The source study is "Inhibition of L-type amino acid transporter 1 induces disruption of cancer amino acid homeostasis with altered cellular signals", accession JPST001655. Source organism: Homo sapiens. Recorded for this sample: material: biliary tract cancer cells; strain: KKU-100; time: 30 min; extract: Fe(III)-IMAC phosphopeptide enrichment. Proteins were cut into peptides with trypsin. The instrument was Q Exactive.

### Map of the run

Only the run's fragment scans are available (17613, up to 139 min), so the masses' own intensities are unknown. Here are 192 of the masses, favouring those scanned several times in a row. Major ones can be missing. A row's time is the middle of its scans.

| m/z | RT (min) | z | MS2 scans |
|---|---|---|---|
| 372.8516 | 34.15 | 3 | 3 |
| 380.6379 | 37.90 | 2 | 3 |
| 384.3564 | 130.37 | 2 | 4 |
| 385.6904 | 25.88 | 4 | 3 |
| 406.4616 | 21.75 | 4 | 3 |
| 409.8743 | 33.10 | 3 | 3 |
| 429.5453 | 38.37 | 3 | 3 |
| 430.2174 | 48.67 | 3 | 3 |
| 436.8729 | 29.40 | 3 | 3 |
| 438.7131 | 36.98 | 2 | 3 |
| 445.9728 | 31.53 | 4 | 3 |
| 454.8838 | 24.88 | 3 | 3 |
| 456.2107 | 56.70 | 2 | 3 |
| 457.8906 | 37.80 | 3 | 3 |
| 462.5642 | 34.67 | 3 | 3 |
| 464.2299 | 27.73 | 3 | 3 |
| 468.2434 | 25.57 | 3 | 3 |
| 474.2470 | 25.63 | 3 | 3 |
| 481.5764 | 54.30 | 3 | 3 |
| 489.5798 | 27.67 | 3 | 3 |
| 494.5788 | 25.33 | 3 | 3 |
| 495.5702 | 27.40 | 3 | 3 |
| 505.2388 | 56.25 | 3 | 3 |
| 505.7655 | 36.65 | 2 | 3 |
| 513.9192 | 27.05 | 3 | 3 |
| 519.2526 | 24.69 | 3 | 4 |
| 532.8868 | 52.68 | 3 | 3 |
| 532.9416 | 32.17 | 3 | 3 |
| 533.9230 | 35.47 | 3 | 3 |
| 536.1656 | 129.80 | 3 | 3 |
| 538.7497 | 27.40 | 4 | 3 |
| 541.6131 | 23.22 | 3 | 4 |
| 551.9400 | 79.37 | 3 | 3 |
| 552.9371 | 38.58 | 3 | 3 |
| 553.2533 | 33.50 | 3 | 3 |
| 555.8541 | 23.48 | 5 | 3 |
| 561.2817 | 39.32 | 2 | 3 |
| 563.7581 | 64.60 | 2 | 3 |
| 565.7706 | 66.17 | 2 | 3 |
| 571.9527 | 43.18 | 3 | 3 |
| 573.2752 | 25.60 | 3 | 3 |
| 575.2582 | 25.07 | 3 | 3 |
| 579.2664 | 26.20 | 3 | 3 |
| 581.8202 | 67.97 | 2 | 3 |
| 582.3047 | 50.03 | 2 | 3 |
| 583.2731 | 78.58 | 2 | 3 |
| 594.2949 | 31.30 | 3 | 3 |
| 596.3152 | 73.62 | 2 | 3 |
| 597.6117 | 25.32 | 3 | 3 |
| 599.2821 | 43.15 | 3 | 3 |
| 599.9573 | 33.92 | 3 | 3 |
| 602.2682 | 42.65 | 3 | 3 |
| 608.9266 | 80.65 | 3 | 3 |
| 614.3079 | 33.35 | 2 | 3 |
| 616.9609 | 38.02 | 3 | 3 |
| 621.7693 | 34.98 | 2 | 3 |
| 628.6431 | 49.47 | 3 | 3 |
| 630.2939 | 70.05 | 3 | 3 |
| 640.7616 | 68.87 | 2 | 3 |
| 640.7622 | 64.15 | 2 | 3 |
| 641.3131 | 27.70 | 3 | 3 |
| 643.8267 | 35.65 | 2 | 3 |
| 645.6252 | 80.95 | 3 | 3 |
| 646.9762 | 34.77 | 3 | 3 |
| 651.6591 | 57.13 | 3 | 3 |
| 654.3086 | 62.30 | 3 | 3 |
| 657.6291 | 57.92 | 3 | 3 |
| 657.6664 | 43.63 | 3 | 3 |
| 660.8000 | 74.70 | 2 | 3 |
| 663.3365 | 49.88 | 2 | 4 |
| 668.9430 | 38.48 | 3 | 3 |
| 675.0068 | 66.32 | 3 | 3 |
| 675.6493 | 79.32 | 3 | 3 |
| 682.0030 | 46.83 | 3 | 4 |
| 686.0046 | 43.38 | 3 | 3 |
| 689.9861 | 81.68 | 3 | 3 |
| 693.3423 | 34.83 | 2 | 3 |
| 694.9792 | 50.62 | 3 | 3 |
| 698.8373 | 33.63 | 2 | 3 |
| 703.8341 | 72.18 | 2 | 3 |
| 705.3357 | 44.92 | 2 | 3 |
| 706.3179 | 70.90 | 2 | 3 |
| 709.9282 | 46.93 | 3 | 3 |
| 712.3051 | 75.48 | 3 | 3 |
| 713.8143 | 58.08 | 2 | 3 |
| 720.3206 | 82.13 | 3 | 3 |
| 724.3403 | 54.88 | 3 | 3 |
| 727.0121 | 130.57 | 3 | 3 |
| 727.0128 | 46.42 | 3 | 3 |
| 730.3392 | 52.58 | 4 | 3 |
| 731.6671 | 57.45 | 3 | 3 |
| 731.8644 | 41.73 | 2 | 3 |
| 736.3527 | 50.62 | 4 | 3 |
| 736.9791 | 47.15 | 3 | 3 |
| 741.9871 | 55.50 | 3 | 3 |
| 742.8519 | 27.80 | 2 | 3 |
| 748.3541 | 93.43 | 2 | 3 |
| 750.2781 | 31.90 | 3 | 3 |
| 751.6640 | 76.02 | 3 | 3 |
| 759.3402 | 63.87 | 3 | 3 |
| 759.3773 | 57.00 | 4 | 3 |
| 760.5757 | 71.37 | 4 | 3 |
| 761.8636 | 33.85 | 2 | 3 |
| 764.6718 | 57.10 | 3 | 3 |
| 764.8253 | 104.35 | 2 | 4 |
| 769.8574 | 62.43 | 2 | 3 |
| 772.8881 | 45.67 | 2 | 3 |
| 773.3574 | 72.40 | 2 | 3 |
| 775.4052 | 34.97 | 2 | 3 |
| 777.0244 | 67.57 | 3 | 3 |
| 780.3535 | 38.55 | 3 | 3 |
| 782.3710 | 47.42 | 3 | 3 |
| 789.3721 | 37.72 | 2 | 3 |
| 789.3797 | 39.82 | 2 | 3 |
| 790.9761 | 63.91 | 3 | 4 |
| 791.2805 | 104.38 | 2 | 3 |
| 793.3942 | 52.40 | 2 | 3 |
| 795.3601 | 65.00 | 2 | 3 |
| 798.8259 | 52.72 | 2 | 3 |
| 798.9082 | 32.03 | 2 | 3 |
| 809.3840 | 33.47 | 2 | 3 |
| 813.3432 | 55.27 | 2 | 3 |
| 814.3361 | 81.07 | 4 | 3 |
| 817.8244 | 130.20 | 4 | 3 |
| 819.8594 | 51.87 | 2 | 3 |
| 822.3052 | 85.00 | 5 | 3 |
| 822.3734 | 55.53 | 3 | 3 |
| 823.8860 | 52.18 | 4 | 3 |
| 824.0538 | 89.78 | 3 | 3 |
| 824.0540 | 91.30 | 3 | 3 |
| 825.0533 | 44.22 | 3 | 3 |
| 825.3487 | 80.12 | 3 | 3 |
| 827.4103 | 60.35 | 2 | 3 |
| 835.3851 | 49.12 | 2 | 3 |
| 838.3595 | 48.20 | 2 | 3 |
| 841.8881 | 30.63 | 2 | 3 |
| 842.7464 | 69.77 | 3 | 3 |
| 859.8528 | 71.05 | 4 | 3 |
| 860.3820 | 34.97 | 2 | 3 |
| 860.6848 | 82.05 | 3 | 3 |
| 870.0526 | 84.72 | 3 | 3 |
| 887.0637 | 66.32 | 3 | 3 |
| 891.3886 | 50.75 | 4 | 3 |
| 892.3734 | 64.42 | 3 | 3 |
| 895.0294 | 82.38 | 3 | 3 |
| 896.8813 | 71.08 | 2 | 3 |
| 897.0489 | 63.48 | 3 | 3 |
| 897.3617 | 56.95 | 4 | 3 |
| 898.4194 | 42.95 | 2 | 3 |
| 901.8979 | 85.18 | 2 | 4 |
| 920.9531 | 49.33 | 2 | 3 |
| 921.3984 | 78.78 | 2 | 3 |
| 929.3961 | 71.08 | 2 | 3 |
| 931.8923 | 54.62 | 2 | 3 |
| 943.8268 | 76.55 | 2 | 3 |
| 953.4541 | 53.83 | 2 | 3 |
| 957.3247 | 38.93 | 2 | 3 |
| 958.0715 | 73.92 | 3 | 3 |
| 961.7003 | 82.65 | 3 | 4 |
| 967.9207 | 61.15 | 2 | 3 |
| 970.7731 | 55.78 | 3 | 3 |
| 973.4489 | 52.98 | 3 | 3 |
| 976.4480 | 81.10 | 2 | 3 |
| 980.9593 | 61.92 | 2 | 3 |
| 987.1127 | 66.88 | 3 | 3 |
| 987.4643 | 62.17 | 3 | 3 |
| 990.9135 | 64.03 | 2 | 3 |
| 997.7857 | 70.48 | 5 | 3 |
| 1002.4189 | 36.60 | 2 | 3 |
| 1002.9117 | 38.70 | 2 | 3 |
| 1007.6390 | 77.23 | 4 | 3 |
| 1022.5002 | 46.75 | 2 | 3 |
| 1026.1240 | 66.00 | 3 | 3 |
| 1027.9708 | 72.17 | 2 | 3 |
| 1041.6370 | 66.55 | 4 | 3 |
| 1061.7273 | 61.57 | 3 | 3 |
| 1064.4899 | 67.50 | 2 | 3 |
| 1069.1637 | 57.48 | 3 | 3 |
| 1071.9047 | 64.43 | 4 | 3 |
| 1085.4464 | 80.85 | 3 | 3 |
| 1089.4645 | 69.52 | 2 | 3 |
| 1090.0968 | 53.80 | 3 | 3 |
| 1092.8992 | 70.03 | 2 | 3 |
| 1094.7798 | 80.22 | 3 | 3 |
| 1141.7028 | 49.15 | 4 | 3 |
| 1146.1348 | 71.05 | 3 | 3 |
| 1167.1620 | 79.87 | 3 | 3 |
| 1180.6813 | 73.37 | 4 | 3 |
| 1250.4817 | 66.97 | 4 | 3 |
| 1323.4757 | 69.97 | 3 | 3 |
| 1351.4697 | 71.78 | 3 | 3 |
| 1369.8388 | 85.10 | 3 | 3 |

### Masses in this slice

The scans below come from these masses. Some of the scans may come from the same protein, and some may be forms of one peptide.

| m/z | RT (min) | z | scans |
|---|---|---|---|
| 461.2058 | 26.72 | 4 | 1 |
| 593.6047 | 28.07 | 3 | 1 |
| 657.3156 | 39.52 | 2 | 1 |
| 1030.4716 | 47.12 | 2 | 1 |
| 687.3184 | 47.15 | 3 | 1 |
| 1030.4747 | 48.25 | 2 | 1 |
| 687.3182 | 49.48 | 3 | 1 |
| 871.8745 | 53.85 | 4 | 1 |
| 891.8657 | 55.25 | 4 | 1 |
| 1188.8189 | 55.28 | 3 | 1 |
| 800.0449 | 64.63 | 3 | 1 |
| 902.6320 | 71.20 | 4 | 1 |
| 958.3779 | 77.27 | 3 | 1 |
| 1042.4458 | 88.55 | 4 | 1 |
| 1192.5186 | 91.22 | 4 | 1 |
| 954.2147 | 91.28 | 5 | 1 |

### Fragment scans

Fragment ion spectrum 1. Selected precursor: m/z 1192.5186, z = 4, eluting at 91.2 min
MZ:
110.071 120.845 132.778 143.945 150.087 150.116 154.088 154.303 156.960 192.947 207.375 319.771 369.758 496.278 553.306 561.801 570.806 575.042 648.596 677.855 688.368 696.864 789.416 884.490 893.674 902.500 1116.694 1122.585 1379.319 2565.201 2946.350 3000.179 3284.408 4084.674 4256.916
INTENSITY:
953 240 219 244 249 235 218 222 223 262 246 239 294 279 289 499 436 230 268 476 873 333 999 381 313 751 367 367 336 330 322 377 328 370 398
First choice: [TMT6plex]-SLEETLHTVDLS[Phospho]S[Phospho]DDDLPHDEEALEDS[Phospho]AEEK[TMT6plex]VEESR
Certainty: unlikely
Also possible: [TMT6plex]-SLEETLHTVDLSS[Phospho]DDDLPHDEEALEDS[Phospho]AEEK[TMT6plex]VEES[Phospho]R, unlikely; [TMT6plex]-SLEETLHTVDLS[Phospho]SDDDLPHDEEALEDS[Phospho]AEEK[TMT6plex]VEES[Phospho]R, unlikely
The peaks do not settle the modification site.
From: Caveolae-associated protein 2 (CAVIN2, O95810), if the peptide is right
Assignments under the best match: 553.306 (y7^2+), 688.368 (b4), 789.416 (b5), 902.500 (b6), 570.806 (b8^2+), 677.855 (b10^2+), 884.490 (b6-H2O), 1122.585 (b8-H2O), 561.801 (b8-H2O^2+), 110.071 (immonium H)

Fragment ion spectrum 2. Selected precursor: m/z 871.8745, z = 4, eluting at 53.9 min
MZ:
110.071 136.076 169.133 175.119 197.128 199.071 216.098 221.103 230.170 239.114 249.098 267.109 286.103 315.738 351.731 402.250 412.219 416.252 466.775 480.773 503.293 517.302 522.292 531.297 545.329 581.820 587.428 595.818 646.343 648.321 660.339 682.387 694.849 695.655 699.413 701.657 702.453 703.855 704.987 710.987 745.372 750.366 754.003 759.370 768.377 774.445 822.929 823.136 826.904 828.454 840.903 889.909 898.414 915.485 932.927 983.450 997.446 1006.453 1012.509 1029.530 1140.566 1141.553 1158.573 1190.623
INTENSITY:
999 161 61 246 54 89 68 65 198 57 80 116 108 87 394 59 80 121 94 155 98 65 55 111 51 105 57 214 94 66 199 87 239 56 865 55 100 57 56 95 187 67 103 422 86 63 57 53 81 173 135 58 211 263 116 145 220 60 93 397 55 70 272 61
First choice: [TMT6plex]-K[TMT6plex]DEETEES[Phospho]EYDS[Phospho]EHENSEPVTNIR
Certainty: probable
Also possible: [TMT6plex]-K[TMT6plex]DEETEESEY[Phospho]DS[Phospho]EHENSEPVTNIR, unlikely
The peaks do not settle the modification site.
From: Pericentriolar material 1 protein (PCM1, Q15154)
Assignments under the best match: 175.119 (y1), 402.250 (y3), 503.293 (y4), 699.413 (y6), 828.454 (y7), 915.485 (y8), 1029.530 (y9), 1158.573 (y10), 648.321 (y11^2+), 587.428 (b1), 702.453 (b2), 351.731 (b2^2+), 416.252 (b3^2+), 480.773 (b4^2+), 531.297 (b5^2+), 1190.623 (b6), 595.818 (b6^2+), 660.339 (b7^2+), 682.387 (y6-NH3), 1012.509 (y9-NH3), 1140.566 (y10-H2O), 1141.553 (y10-NH3), 522.292 (b5-H2O^2+), 694.849 (b8-H3PO4^2+), 759.370 (b9-H3PO4^2+), 840.903 (b10-H3PO4^2+), 898.414 (b11-H3PO4^2+), 169.133 (int(PV-CO)), 197.128 (int(PV)), 216.098 (int(TN)), 239.114 (int(EH-CO)), 249.098 (int(EH-H2O)), 267.109 (int(EH)), 412.219 (int(PVTN)), 110.071 (immonium H), 136.076 (immonium Y), 230.170 (intact tag)

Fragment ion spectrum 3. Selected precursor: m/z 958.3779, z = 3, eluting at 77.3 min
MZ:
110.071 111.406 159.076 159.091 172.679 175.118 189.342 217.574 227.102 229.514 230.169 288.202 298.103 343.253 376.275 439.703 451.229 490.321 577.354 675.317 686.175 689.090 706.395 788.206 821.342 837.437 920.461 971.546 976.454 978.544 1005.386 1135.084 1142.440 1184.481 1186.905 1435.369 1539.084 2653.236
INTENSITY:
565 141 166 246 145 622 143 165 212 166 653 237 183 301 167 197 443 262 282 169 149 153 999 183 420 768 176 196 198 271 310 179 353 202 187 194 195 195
First choice: [TMT6plex]-IFSEMPEGESAQHS[Phospho]DGES[Phospho]DFER
Certainty: possible
Also possible: [TMT6plex]-IFSEMPEGES[Phospho]AQHSDGES[Phospho]DFER, unlikely
The peaks do not settle the modification site.
From: Zinc finger and SCAN domain-containing protein 2 (ZSCAN2, Q7Z7L9)
Assignments under the best match: 175.118 (y1), 451.229 (y3), 343.253 (b1), 490.321 (b2), 577.354 (b3), 706.395 (b4), 837.437 (b5), 821.342 (y7-H3PO4), 159.076 (int(SA)), 227.102 (int(PE)), 110.071 (immonium H), 230.169 (intact tag)

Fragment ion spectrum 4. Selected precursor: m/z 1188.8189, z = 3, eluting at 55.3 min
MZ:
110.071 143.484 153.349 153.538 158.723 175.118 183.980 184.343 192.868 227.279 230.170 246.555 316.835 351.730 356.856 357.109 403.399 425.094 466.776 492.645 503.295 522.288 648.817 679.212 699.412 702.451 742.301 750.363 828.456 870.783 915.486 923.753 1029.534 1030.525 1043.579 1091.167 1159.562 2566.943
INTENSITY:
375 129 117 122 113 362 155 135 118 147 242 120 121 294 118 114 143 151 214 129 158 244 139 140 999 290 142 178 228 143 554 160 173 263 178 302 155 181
First choice: [TMT6plex]-K[TMT6plex]DEET[Phospho]EES[Phospho]EYDS[Phospho]EHENSEPVTNIR
Certainty: unlikely
Also possible: [TMT6plex]-K[TMT6plex]DEET[Phospho]EESEY[Phospho]DS[Phospho]EHENSEPVTNIR, unlikely; [TMT6plex]-K[TMT6plex]DEET[Phospho]EES[Phospho]EY[Phospho]DSEHENSEPVTNIR, unlikely; [TMT6plex]-K[TMT6plex]DEETEES[Phospho]EY[Phospho]DS[Phospho]EHENSEPVTNIR, unlikely
The peaks do not settle the modification site.
From: Pericentriolar material 1 protein (PCM1, Q15154)
Assignments under the best match: 175.118 (y1), 503.295 (y4), 699.412 (y6), 828.456 (y7), 915.486 (y8), 1029.534 (y9), 702.451 (b2), 351.730 (b2^2+), 1043.579 (b5-H3PO4), 522.288 (b5-H3PO4^2+), 110.071 (immonium H), 230.170 (intact tag)

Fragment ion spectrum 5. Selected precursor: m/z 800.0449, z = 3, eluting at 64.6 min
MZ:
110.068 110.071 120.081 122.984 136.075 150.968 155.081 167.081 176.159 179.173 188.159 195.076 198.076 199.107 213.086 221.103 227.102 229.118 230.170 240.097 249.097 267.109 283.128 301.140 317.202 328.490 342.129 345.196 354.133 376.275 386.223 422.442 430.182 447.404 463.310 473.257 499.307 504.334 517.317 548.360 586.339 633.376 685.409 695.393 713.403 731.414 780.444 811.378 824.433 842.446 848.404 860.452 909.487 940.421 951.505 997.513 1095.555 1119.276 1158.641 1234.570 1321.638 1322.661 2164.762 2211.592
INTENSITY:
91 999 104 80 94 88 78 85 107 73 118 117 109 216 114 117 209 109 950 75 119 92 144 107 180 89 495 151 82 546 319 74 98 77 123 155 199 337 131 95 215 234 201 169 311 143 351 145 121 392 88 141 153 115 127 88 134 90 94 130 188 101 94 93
First choice: [TMT6plex]-SS[Phospho]LVDEHPEDAEFEQK[TMT6plex]
Certainty: confident
From: Pericentriolar material 1 protein (PCM1, Q15154)
Assignments: 376.275 (y1), 504.334 (y2), 633.376 (y3), 780.444 (y4), 909.487 (y5), 1095.555 (y7), 1321.638 (y9), 317.202 (b1), 811.378 (b5), 940.421 (b6), 386.223 (b2-H3PO4), 499.307 (b3-H3PO4), 713.403 (b5-H3PO4), 842.446 (b6-H3PO4), 199.107 (int(PE-CO)), 227.102 (int(PE)), 249.097 (int(EH-H2O)), 267.109 (int(EH)), 342.129 (int(PED)), 110.071 (immonium H), 120.081 (immonium F), 230.170 (intact tag)

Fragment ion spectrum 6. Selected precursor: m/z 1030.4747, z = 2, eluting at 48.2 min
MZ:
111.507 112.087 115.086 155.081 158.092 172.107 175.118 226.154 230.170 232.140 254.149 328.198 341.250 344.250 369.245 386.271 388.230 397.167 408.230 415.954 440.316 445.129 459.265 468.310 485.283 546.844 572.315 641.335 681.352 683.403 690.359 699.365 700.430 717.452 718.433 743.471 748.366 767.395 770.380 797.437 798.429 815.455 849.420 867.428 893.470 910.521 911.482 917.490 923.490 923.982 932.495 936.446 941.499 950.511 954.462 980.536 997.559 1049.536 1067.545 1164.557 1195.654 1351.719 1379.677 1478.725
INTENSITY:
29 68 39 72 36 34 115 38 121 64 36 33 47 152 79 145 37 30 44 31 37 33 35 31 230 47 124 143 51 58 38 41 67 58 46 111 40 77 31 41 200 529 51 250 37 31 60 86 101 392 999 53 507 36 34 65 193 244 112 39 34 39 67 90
First choice: [TMT6plex]-RVTNDIS[Phospho]PES[Phospho]SPGVGR
Certainty: probable
Also possible: [TMT6plex]-RVTNDIS[Phospho]PESS[Phospho]PGVGR, unlikely
The peaks do not settle the modification site.
From: Pericentriolar material 1 protein (PCM1, Q15154)
Assignments under the best match: 175.118 (y1), 232.140 (y2), 388.230 (y4), 485.283 (y5), 572.315 (y6), 386.271 (b1), 700.430 (b4), 815.455 (b5), 158.092 (y1-NH3), 641.335 (y7-H3PO4), 770.380 (y8-H3PO4), 867.428 (y9-H3PO4), 468.310 (b2-NH3), 683.403 (b4-NH3), 798.429 (b5-NH3), 910.521 (b6-H2O), 997.559 (b7-H3PO4), 254.149 (int(PGV)), 112.087 (immonium R-NH3), 230.170 (intact tag)

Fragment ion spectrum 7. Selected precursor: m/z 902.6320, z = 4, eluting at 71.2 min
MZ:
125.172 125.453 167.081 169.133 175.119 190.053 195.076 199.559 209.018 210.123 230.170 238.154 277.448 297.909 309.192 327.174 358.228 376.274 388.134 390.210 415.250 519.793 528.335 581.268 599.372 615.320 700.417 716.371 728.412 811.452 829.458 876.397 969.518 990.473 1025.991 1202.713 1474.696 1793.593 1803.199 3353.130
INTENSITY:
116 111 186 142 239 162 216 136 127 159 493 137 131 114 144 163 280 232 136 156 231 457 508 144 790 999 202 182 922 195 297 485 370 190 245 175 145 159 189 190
First choice: [TMT6plex]-QGLAETAS[Phospho]PVAVS[Phospho]LRS[Phospho]DGS[Phospho]ENLC[Carbamidomethyl]TPQQSR
Certainty: probable
From: Pericentriolar material 1 protein (PCM1, Q15154)
Assignments: 175.119 (y1), 390.210 (y3), 615.320 (y5), 716.371 (y6), 876.397 (y7), 358.228 (b1), 415.250 (b2), 528.335 (b3), 599.372 (b4), 728.412 (b5), 829.458 (b6), 811.452 (b6-H2O), 969.518 (b8-H3PO4), 700.417 (a5), 230.170 (intact tag)

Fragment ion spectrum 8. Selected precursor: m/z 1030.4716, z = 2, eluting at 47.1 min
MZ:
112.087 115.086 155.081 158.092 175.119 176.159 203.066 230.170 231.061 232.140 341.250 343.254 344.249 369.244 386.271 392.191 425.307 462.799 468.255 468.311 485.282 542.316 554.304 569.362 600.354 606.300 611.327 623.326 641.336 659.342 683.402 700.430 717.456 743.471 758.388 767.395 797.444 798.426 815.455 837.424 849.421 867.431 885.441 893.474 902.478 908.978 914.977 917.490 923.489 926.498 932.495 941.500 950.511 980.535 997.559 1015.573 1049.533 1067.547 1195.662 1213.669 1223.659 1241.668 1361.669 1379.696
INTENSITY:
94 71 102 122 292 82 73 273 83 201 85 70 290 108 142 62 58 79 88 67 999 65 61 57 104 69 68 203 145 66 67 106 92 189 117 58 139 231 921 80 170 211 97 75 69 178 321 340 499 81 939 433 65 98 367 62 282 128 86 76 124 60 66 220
The same precursor as scan 6. A modification may sit on another residue here, which would move the fragments between the two sites. Recurring here: that scan's b1, b4, b5, y1, y2 and y5.
First choice: [TMT6plex]-RVTNDIS[Phospho]PESS[Phospho]PGVGR
Certainty: probable
From: Pericentriolar material 1 protein (PCM1, Q15154)
Assignments: 175.119 (y1), 232.140 (y2), 485.282 (y5), 386.271 (b1), 700.430 (b4), 815.455 (b5), 158.092 (y1-NH3), 468.255 (y5-NH3), 554.304 (y6-H3PO4), 641.336 (y7-H3PO4), 867.431 (y9-H3PO4), 468.311 (b2-NH3), 569.362 (b3-NH3), 683.402 (b4-NH3), 797.444 (b5-H2O), 798.426 (b5-NH3), 997.559 (b7-H3PO4), 1223.659 (b9-H3PO4), 112.087 (immonium R-NH3), 230.170 (intact tag)

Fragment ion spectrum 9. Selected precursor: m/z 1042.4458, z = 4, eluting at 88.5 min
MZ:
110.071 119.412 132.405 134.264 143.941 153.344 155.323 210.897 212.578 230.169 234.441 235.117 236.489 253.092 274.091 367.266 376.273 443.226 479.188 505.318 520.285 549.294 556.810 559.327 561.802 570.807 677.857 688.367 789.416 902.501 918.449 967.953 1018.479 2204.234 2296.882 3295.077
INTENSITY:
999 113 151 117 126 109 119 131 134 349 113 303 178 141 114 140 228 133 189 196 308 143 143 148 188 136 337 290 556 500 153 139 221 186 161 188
First choice: [TMT6plex]-SLEETLHTVDLS[Phospho]S[Phospho]DDDLPHDEEALEDS[Phospho]AEEK[TMT6plex]
Certainty: likely
From: Caveolae-associated protein 2 (CAVIN2, O95810), if the peptide is right
Assignments: 376.273 (y1), 505.318 (y2), 559.327 (b3), 688.367 (b4), 789.416 (b5), 902.501 (b6), 520.285 (b7^2+), 570.807 (b8^2+), 677.857 (b10^2+), 1018.479 (y7-H3PO4), 561.802 (b8-H2O^2+), 235.117 (int(PH)), 253.092 (int(HD)), 479.188 (int(PHDE)), 110.071 (immonium H), 230.169 (intact tag)

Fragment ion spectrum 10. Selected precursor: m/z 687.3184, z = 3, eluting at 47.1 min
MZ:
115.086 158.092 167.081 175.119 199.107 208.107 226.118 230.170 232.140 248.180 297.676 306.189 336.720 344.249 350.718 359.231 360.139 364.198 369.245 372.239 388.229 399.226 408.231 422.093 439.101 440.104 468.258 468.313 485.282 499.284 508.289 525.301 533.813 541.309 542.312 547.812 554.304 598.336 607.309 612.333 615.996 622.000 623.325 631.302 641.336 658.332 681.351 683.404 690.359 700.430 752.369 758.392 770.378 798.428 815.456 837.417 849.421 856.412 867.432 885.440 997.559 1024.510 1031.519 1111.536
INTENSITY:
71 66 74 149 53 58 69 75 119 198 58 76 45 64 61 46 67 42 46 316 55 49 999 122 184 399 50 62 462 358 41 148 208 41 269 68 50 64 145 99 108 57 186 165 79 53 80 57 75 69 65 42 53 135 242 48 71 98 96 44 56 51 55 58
The same neutral mass as scan 6, in a different charge state. A modification may sit on another residue here, which would move the fragments between the two sites. Recurring here: that scan's b4, b5, y1, y2, y4 and y5.
First choice: [TMT6plex]-RVTNDIS[Phospho]PESS[Phospho]PGVGR
Certainty: probable
From: Pericentriolar material 1 protein (PCM1, Q15154)
Assignments: 175.119 (y1), 232.140 (y2), 388.229 (y4), 485.282 (y5), 700.430 (b4), 350.718 (b4^2+), 815.456 (b5), 408.231 (b5^2+), 158.092 (y1-NH3), 468.258 (y5-NH3), 554.304 (y6-H3PO4), 641.336 (y7-H3PO4), 770.378 (y8-H3PO4), 867.432 (y9-H3PO4), 468.313 (b2-NH3), 683.404 (b4-NH3), 798.428 (b5-NH3), 399.226 (b5-H2O^2+), 997.559 (b7-H3PO4), 499.284 (b7-H3PO4^2+), 547.812 (b8-H3PO4^2+), 612.333 (b9-H3PO4^2+), 230.170 (intact tag)

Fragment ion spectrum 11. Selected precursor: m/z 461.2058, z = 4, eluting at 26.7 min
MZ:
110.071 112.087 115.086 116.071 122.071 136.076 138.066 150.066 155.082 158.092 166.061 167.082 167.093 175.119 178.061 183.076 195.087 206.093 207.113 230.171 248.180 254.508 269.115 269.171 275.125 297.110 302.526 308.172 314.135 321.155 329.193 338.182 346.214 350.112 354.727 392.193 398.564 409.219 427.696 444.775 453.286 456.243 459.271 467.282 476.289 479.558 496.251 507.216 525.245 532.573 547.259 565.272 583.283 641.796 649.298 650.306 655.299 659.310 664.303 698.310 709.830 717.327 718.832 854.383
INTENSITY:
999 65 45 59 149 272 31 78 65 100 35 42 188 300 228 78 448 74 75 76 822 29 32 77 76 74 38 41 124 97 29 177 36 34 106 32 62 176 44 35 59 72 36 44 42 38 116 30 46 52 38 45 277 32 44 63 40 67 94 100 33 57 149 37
First choice: [TMT6plex]-IGHHSTS[Phospho]DDSSAYR
Certainty: possible
Also possible: [TMT6plex]-IGHHS[Phospho]TSDDSSAYR, possible; [TMT6plex]-IGHHST[Phospho]SDDSSAYR, unlikely
The peaks do not settle the modification site.
From: 2-oxoisovalerate dehydrogenase subunit alpha, mitochondrial (BCKDHA, P12694)
Assignments under the best match: 175.119 (y1), 338.182 (y2), 409.219 (y3), 496.251 (y4), 583.283 (y5), 698.310 (y6), 269.171 (b3^2+), 158.092 (y1-NH3), 321.155 (y2-NH3), 392.193 (y3-NH3), 565.272 (y5-H2O), 110.071 (immonium H), 112.087 (immonium R-NH3), 136.076 (immonium Y), 230.171 (intact tag)

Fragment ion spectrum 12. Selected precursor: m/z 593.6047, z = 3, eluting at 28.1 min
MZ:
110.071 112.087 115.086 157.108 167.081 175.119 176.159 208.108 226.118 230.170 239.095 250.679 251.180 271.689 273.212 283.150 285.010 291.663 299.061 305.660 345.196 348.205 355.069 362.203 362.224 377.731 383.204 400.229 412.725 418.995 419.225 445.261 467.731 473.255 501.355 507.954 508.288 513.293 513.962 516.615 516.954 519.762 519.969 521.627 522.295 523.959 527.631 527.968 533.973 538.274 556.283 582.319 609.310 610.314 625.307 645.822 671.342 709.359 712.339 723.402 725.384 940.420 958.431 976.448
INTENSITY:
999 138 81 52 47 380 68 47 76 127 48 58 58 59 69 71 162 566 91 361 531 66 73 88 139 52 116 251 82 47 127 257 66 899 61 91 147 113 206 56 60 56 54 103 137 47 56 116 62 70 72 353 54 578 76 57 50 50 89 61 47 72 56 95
First choice: [TMT6plex]-DQHLNNSSSS[Phospho]PQR
Certainty: likely
Also possible: [TMT6plex]-DQHLNNSSS[Phospho]SPQR, unlikely; [TMT6plex]-DQHLNNSS[Phospho]SSPQR, unlikely
The peaks do not settle the modification site.
From: Pericentriolar material 1 protein (PCM1, Q15154)
Assignments under the best match: 175.119 (y1), 400.229 (y3), 345.196 (b1), 473.255 (b2), 610.314 (b3), 305.660 (b3^2+), 723.402 (b4), 362.203 (b4^2+), 419.225 (b5^2+), 519.762 (b7^2+), 157.108 (y1-H2O), 383.204 (y3-NH3), 556.283 (y5-H3PO4), 958.431 (y9-H3PO4), 467.731 (b6-NH3^2+), 445.261 (a2), 582.319 (a3), 226.118 (int(PQ)), 110.071 (immonium H), 112.087 (immonium R-NH3), 230.170 (intact tag)

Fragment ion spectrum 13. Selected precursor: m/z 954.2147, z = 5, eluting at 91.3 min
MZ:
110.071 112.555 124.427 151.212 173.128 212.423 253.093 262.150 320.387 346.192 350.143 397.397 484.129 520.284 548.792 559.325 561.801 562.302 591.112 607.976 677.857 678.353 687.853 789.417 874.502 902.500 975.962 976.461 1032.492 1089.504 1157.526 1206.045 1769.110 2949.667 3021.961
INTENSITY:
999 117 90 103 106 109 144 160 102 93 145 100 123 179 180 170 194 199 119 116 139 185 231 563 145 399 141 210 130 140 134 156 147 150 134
First choice: [TMT6plex]-SLEETLHTVDLS[Phospho]S[Phospho]DDDLPHDEEALEDS[Phospho]AEEK[TMT6plex]VEESR
Certainty: unlikely
Also possible: [TMT6plex]-SLEETLHT[Phospho]VDLSS[Phospho]DDDLPHDEEALEDS[Phospho]AEEK[TMT6plex]VEESR, unlikely; [TMT6plex]-SLEETLHT[Phospho]VDLS[Phospho]SDDDLPHDEEALEDS[Phospho]AEEK[TMT6plex]VEESR, unlikely
The peaks do not settle the modification site.
From: Caveolae-associated protein 2 (CAVIN2, O95810), if the peptide is right
Assignments under the best match: 262.150 (y2), 1206.045 (y18^2+), 559.325 (b3), 789.417 (b5), 902.500 (b6), 520.284 (b7^2+), 677.857 (b10^2+), 687.853 (y10-H3PO4^2+), 561.801 (b8-H2O^2+), 874.502 (a6), 253.093 (int(HD)), 350.143 (int(PHD)), 110.071 (immonium H), 562.302 (b8-H2O^2+ M+1), 678.353 (b10^2+ M+1)

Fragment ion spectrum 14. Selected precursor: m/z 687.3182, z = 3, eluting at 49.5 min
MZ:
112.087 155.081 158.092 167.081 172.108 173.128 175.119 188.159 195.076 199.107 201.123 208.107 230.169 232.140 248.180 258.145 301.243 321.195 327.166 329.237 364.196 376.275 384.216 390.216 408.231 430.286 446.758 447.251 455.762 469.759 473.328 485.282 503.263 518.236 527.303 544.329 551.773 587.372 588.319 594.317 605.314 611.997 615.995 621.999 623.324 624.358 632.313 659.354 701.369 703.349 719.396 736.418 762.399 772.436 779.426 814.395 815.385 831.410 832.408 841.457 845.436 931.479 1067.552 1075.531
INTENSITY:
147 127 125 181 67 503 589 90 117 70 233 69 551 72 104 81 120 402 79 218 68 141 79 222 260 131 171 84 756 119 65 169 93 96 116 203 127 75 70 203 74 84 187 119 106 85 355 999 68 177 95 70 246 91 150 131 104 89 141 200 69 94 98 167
First choice: [TMT6plex]-VTNDIS[Phospho]PESS[Phospho]PGVGRR
Certainty: likely
Also possible: [TMT6plex]-VTNDIS[Phospho]PES[Phospho]SPGVGRR, unlikely
The peaks do not settle the modification site.
From: Pericentriolar material 1 protein (PCM1, Q15154)
Assignments under the best match: 175.119 (y1), 321.195 (y6^2+), 329.237 (b1), 430.286 (b2), 544.329 (b3), 659.354 (b4), 772.436 (b5), 158.092 (y1-NH3), 624.358 (y6-NH3), 527.303 (b3-NH3), 841.457 (b6-H3PO4), 1067.552 (b8-H3PO4), 301.243 (a1), 112.087 (immonium R-NH3), 230.169 (intact tag)

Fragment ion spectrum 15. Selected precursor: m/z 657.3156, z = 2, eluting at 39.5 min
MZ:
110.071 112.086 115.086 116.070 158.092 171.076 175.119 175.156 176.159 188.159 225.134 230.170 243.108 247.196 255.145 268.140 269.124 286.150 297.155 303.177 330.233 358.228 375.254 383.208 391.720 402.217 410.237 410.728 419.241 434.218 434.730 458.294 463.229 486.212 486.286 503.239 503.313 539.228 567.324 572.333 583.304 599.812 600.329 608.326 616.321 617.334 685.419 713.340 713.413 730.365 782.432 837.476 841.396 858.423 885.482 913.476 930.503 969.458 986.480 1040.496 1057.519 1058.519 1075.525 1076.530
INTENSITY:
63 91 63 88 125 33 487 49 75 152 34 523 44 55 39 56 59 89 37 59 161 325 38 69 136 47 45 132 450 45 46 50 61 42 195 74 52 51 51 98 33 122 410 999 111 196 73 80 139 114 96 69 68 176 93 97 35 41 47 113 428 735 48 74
First choice: [TMT6plex]-QQNIS[Phospho]MQR
Certainty: confident
From: Pericentriolar material 1 protein (PCM1, Q15154)
Assignments: 175.119 (y1), 303.177 (y2), 434.218 (y3), 358.228 (b1), 486.286 (b2), 600.329 (b3), 713.413 (b4), 158.092 (y1-NH3), 286.150 (y2-NH3), 503.239 (y4-H3PO4), 616.321 (y5-H3PO4), 730.365 (y6-H3PO4), 858.423 (y7-H3PO4), 583.304 (b3-NH3), 782.432 (b5-H3PO4), 913.476 (b6-H3PO4), 330.233 (a1), 458.294 (a2), 572.333 (a3), 685.419 (a4), 608.326 (parent-H3PO4^2+), 243.108 (int(QN)), 112.086 (immonium R-NH3), 230.170 (intact tag)

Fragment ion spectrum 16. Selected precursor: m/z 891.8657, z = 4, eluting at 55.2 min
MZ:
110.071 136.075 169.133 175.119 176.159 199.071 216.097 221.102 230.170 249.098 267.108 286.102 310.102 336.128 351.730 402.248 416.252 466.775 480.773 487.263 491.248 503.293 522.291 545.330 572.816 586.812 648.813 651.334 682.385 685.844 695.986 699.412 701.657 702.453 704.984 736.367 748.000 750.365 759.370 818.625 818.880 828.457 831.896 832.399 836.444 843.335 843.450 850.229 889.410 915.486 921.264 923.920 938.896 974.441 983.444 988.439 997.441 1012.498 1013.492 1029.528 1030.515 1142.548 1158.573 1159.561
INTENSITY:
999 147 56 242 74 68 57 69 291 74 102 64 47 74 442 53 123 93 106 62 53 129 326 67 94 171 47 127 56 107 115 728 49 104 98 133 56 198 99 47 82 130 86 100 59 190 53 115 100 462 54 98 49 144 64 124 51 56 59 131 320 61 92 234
Relative to scan 2, this peptide measures about 79.96 Da heavier. Shared peaks include that scan's y1, y3, y4, y6, y7, y8, y9 and y10.
First choice: [TMT6plex]-K[TMT6plex]DEET[Phospho]EESEY[Phospho]DS[Phospho]EHENSEPVTNIR
Certainty: probable
Also possible: [TMT6plex]-K[TMT6plex]DEET[Phospho]EES[Phospho]EYDS[Phospho]EHENSEPVTNIR, unlikely
The peaks do not settle the modification site.
From: Pericentriolar material 1 protein (PCM1, Q15154)
Assignments under the best match: 175.119 (y1), 402.248 (y3), 503.293 (y4), 699.412 (y6), 828.457 (y7), 915.486 (y8), 1029.528 (y9), 1158.573 (y10), 702.453 (b2), 351.730 (b2^2+), 416.252 (b3^2+), 480.773 (b4^2+), 682.385 (y6-NH3), 1012.498 (y9-NH3), 522.291 (b5-H3PO4^2+), 586.812 (b6-H3PO4^2+), 651.334 (b7-H3PO4^2+), 759.370 (b9-H3PO4^2+), 216.097 (int(TN)), 249.098 (int(EH-H2O)), 267.108 (int(EH)), 110.071 (immonium H), 136.075 (immonium Y), 230.170 (intact tag)

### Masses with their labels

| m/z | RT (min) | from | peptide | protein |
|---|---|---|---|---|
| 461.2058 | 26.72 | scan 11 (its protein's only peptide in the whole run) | [TMT6plex]-IGHHSTS[Phospho]DDSSAYR (site uncertain) | BCKDHA (rests on one peptide) |
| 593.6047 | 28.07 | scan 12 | [TMT6plex]-DQHLNNSSSS[Phospho]PQR (site uncertain) | PCM1 |
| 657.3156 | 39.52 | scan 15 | [TMT6plex]-QQNIS[Phospho]MQR | PCM1 |
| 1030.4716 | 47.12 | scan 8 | [TMT6plex]-RVTNDIS[Phospho]PESS[Phospho]PGVGR | PCM1 |
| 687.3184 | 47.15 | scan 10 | [TMT6plex]-RVTNDIS[Phospho]PESS[Phospho]PGVGR | PCM1 |
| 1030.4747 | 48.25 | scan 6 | [TMT6plex]-RVTNDIS[Phospho]PES[Phospho]SPGVGR (site uncertain) | PCM1 |
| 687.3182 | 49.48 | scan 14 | [TMT6plex]-VTNDIS[Phospho]PESS[Phospho]PGVGRR (site uncertain) | PCM1 |
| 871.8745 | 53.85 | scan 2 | [TMT6plex]-K[TMT6plex]DEETEES[Phospho]EYDS[Phospho]EHENSEPVTNIR (site uncertain) | PCM1 |
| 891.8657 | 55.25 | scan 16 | [TMT6plex]-K[TMT6plex]DEET[Phospho]EESEY[Phospho]DS[Phospho]EHENSEPVTNIR (site uncertain) | PCM1 |
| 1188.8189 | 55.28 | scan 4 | [TMT6plex]-K[TMT6plex]DEET[Phospho]EES[Phospho]EYDS[Phospho]EHENSEPVTNIR (site uncertain) | PCM1 |
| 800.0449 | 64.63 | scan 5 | [TMT6plex]-SS[Phospho]LVDEHPEDAEFEQK[TMT6plex] | PCM1 |
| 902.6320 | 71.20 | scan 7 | [TMT6plex]-QGLAETAS[Phospho]PVAVS[Phospho]LRS[Phospho]DGS[Phospho]ENLC[Carbamidomethyl]TPQQSR | PCM1 |
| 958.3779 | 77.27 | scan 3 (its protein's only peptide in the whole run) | [TMT6plex]-IFSEMPEGESAQHS[Phospho]DGES[Phospho]DFER (site uncertain) | ZSCAN2 (rests on one peptide) |
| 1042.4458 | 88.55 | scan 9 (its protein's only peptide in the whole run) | [TMT6plex]-SLEETLHTVDLS[Phospho]S[Phospho]DDDLPHDEEALEDS[Phospho]AEEK[TMT6plex] (uncertain) | CAVIN2, if the peptide is right (rests on one peptide) |
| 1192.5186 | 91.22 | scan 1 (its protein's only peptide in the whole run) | [TMT6plex]-SLEETLHTVDLS[Phospho]S[Phospho]DDDLPHDEEALEDS[Phospho]AEEK[TMT6plex]VEESR (only a guess) | CAVIN2, if the peptide is right (rests on one peptide) |
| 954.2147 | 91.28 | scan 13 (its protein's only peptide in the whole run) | [TMT6plex]-SLEETLHTVDLS[Phospho]S[Phospho]DDDLPHDEEALEDS[Phospho]AEEK[TMT6plex]VEESR (only a guess) | CAVIN2, if the peptide is right (rests on one peptide) |

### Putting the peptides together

- Scans 2, 4, 5, 6, 7, 8, 10, 12, 14, 15 and 16: 7 peptides of Pericentriolar material 1 protein (PCM1, Q15154). These scans cover residues 59-75, 422-434, 526-549, 643-658, 854-882 and 973-980 of its 2024 residues.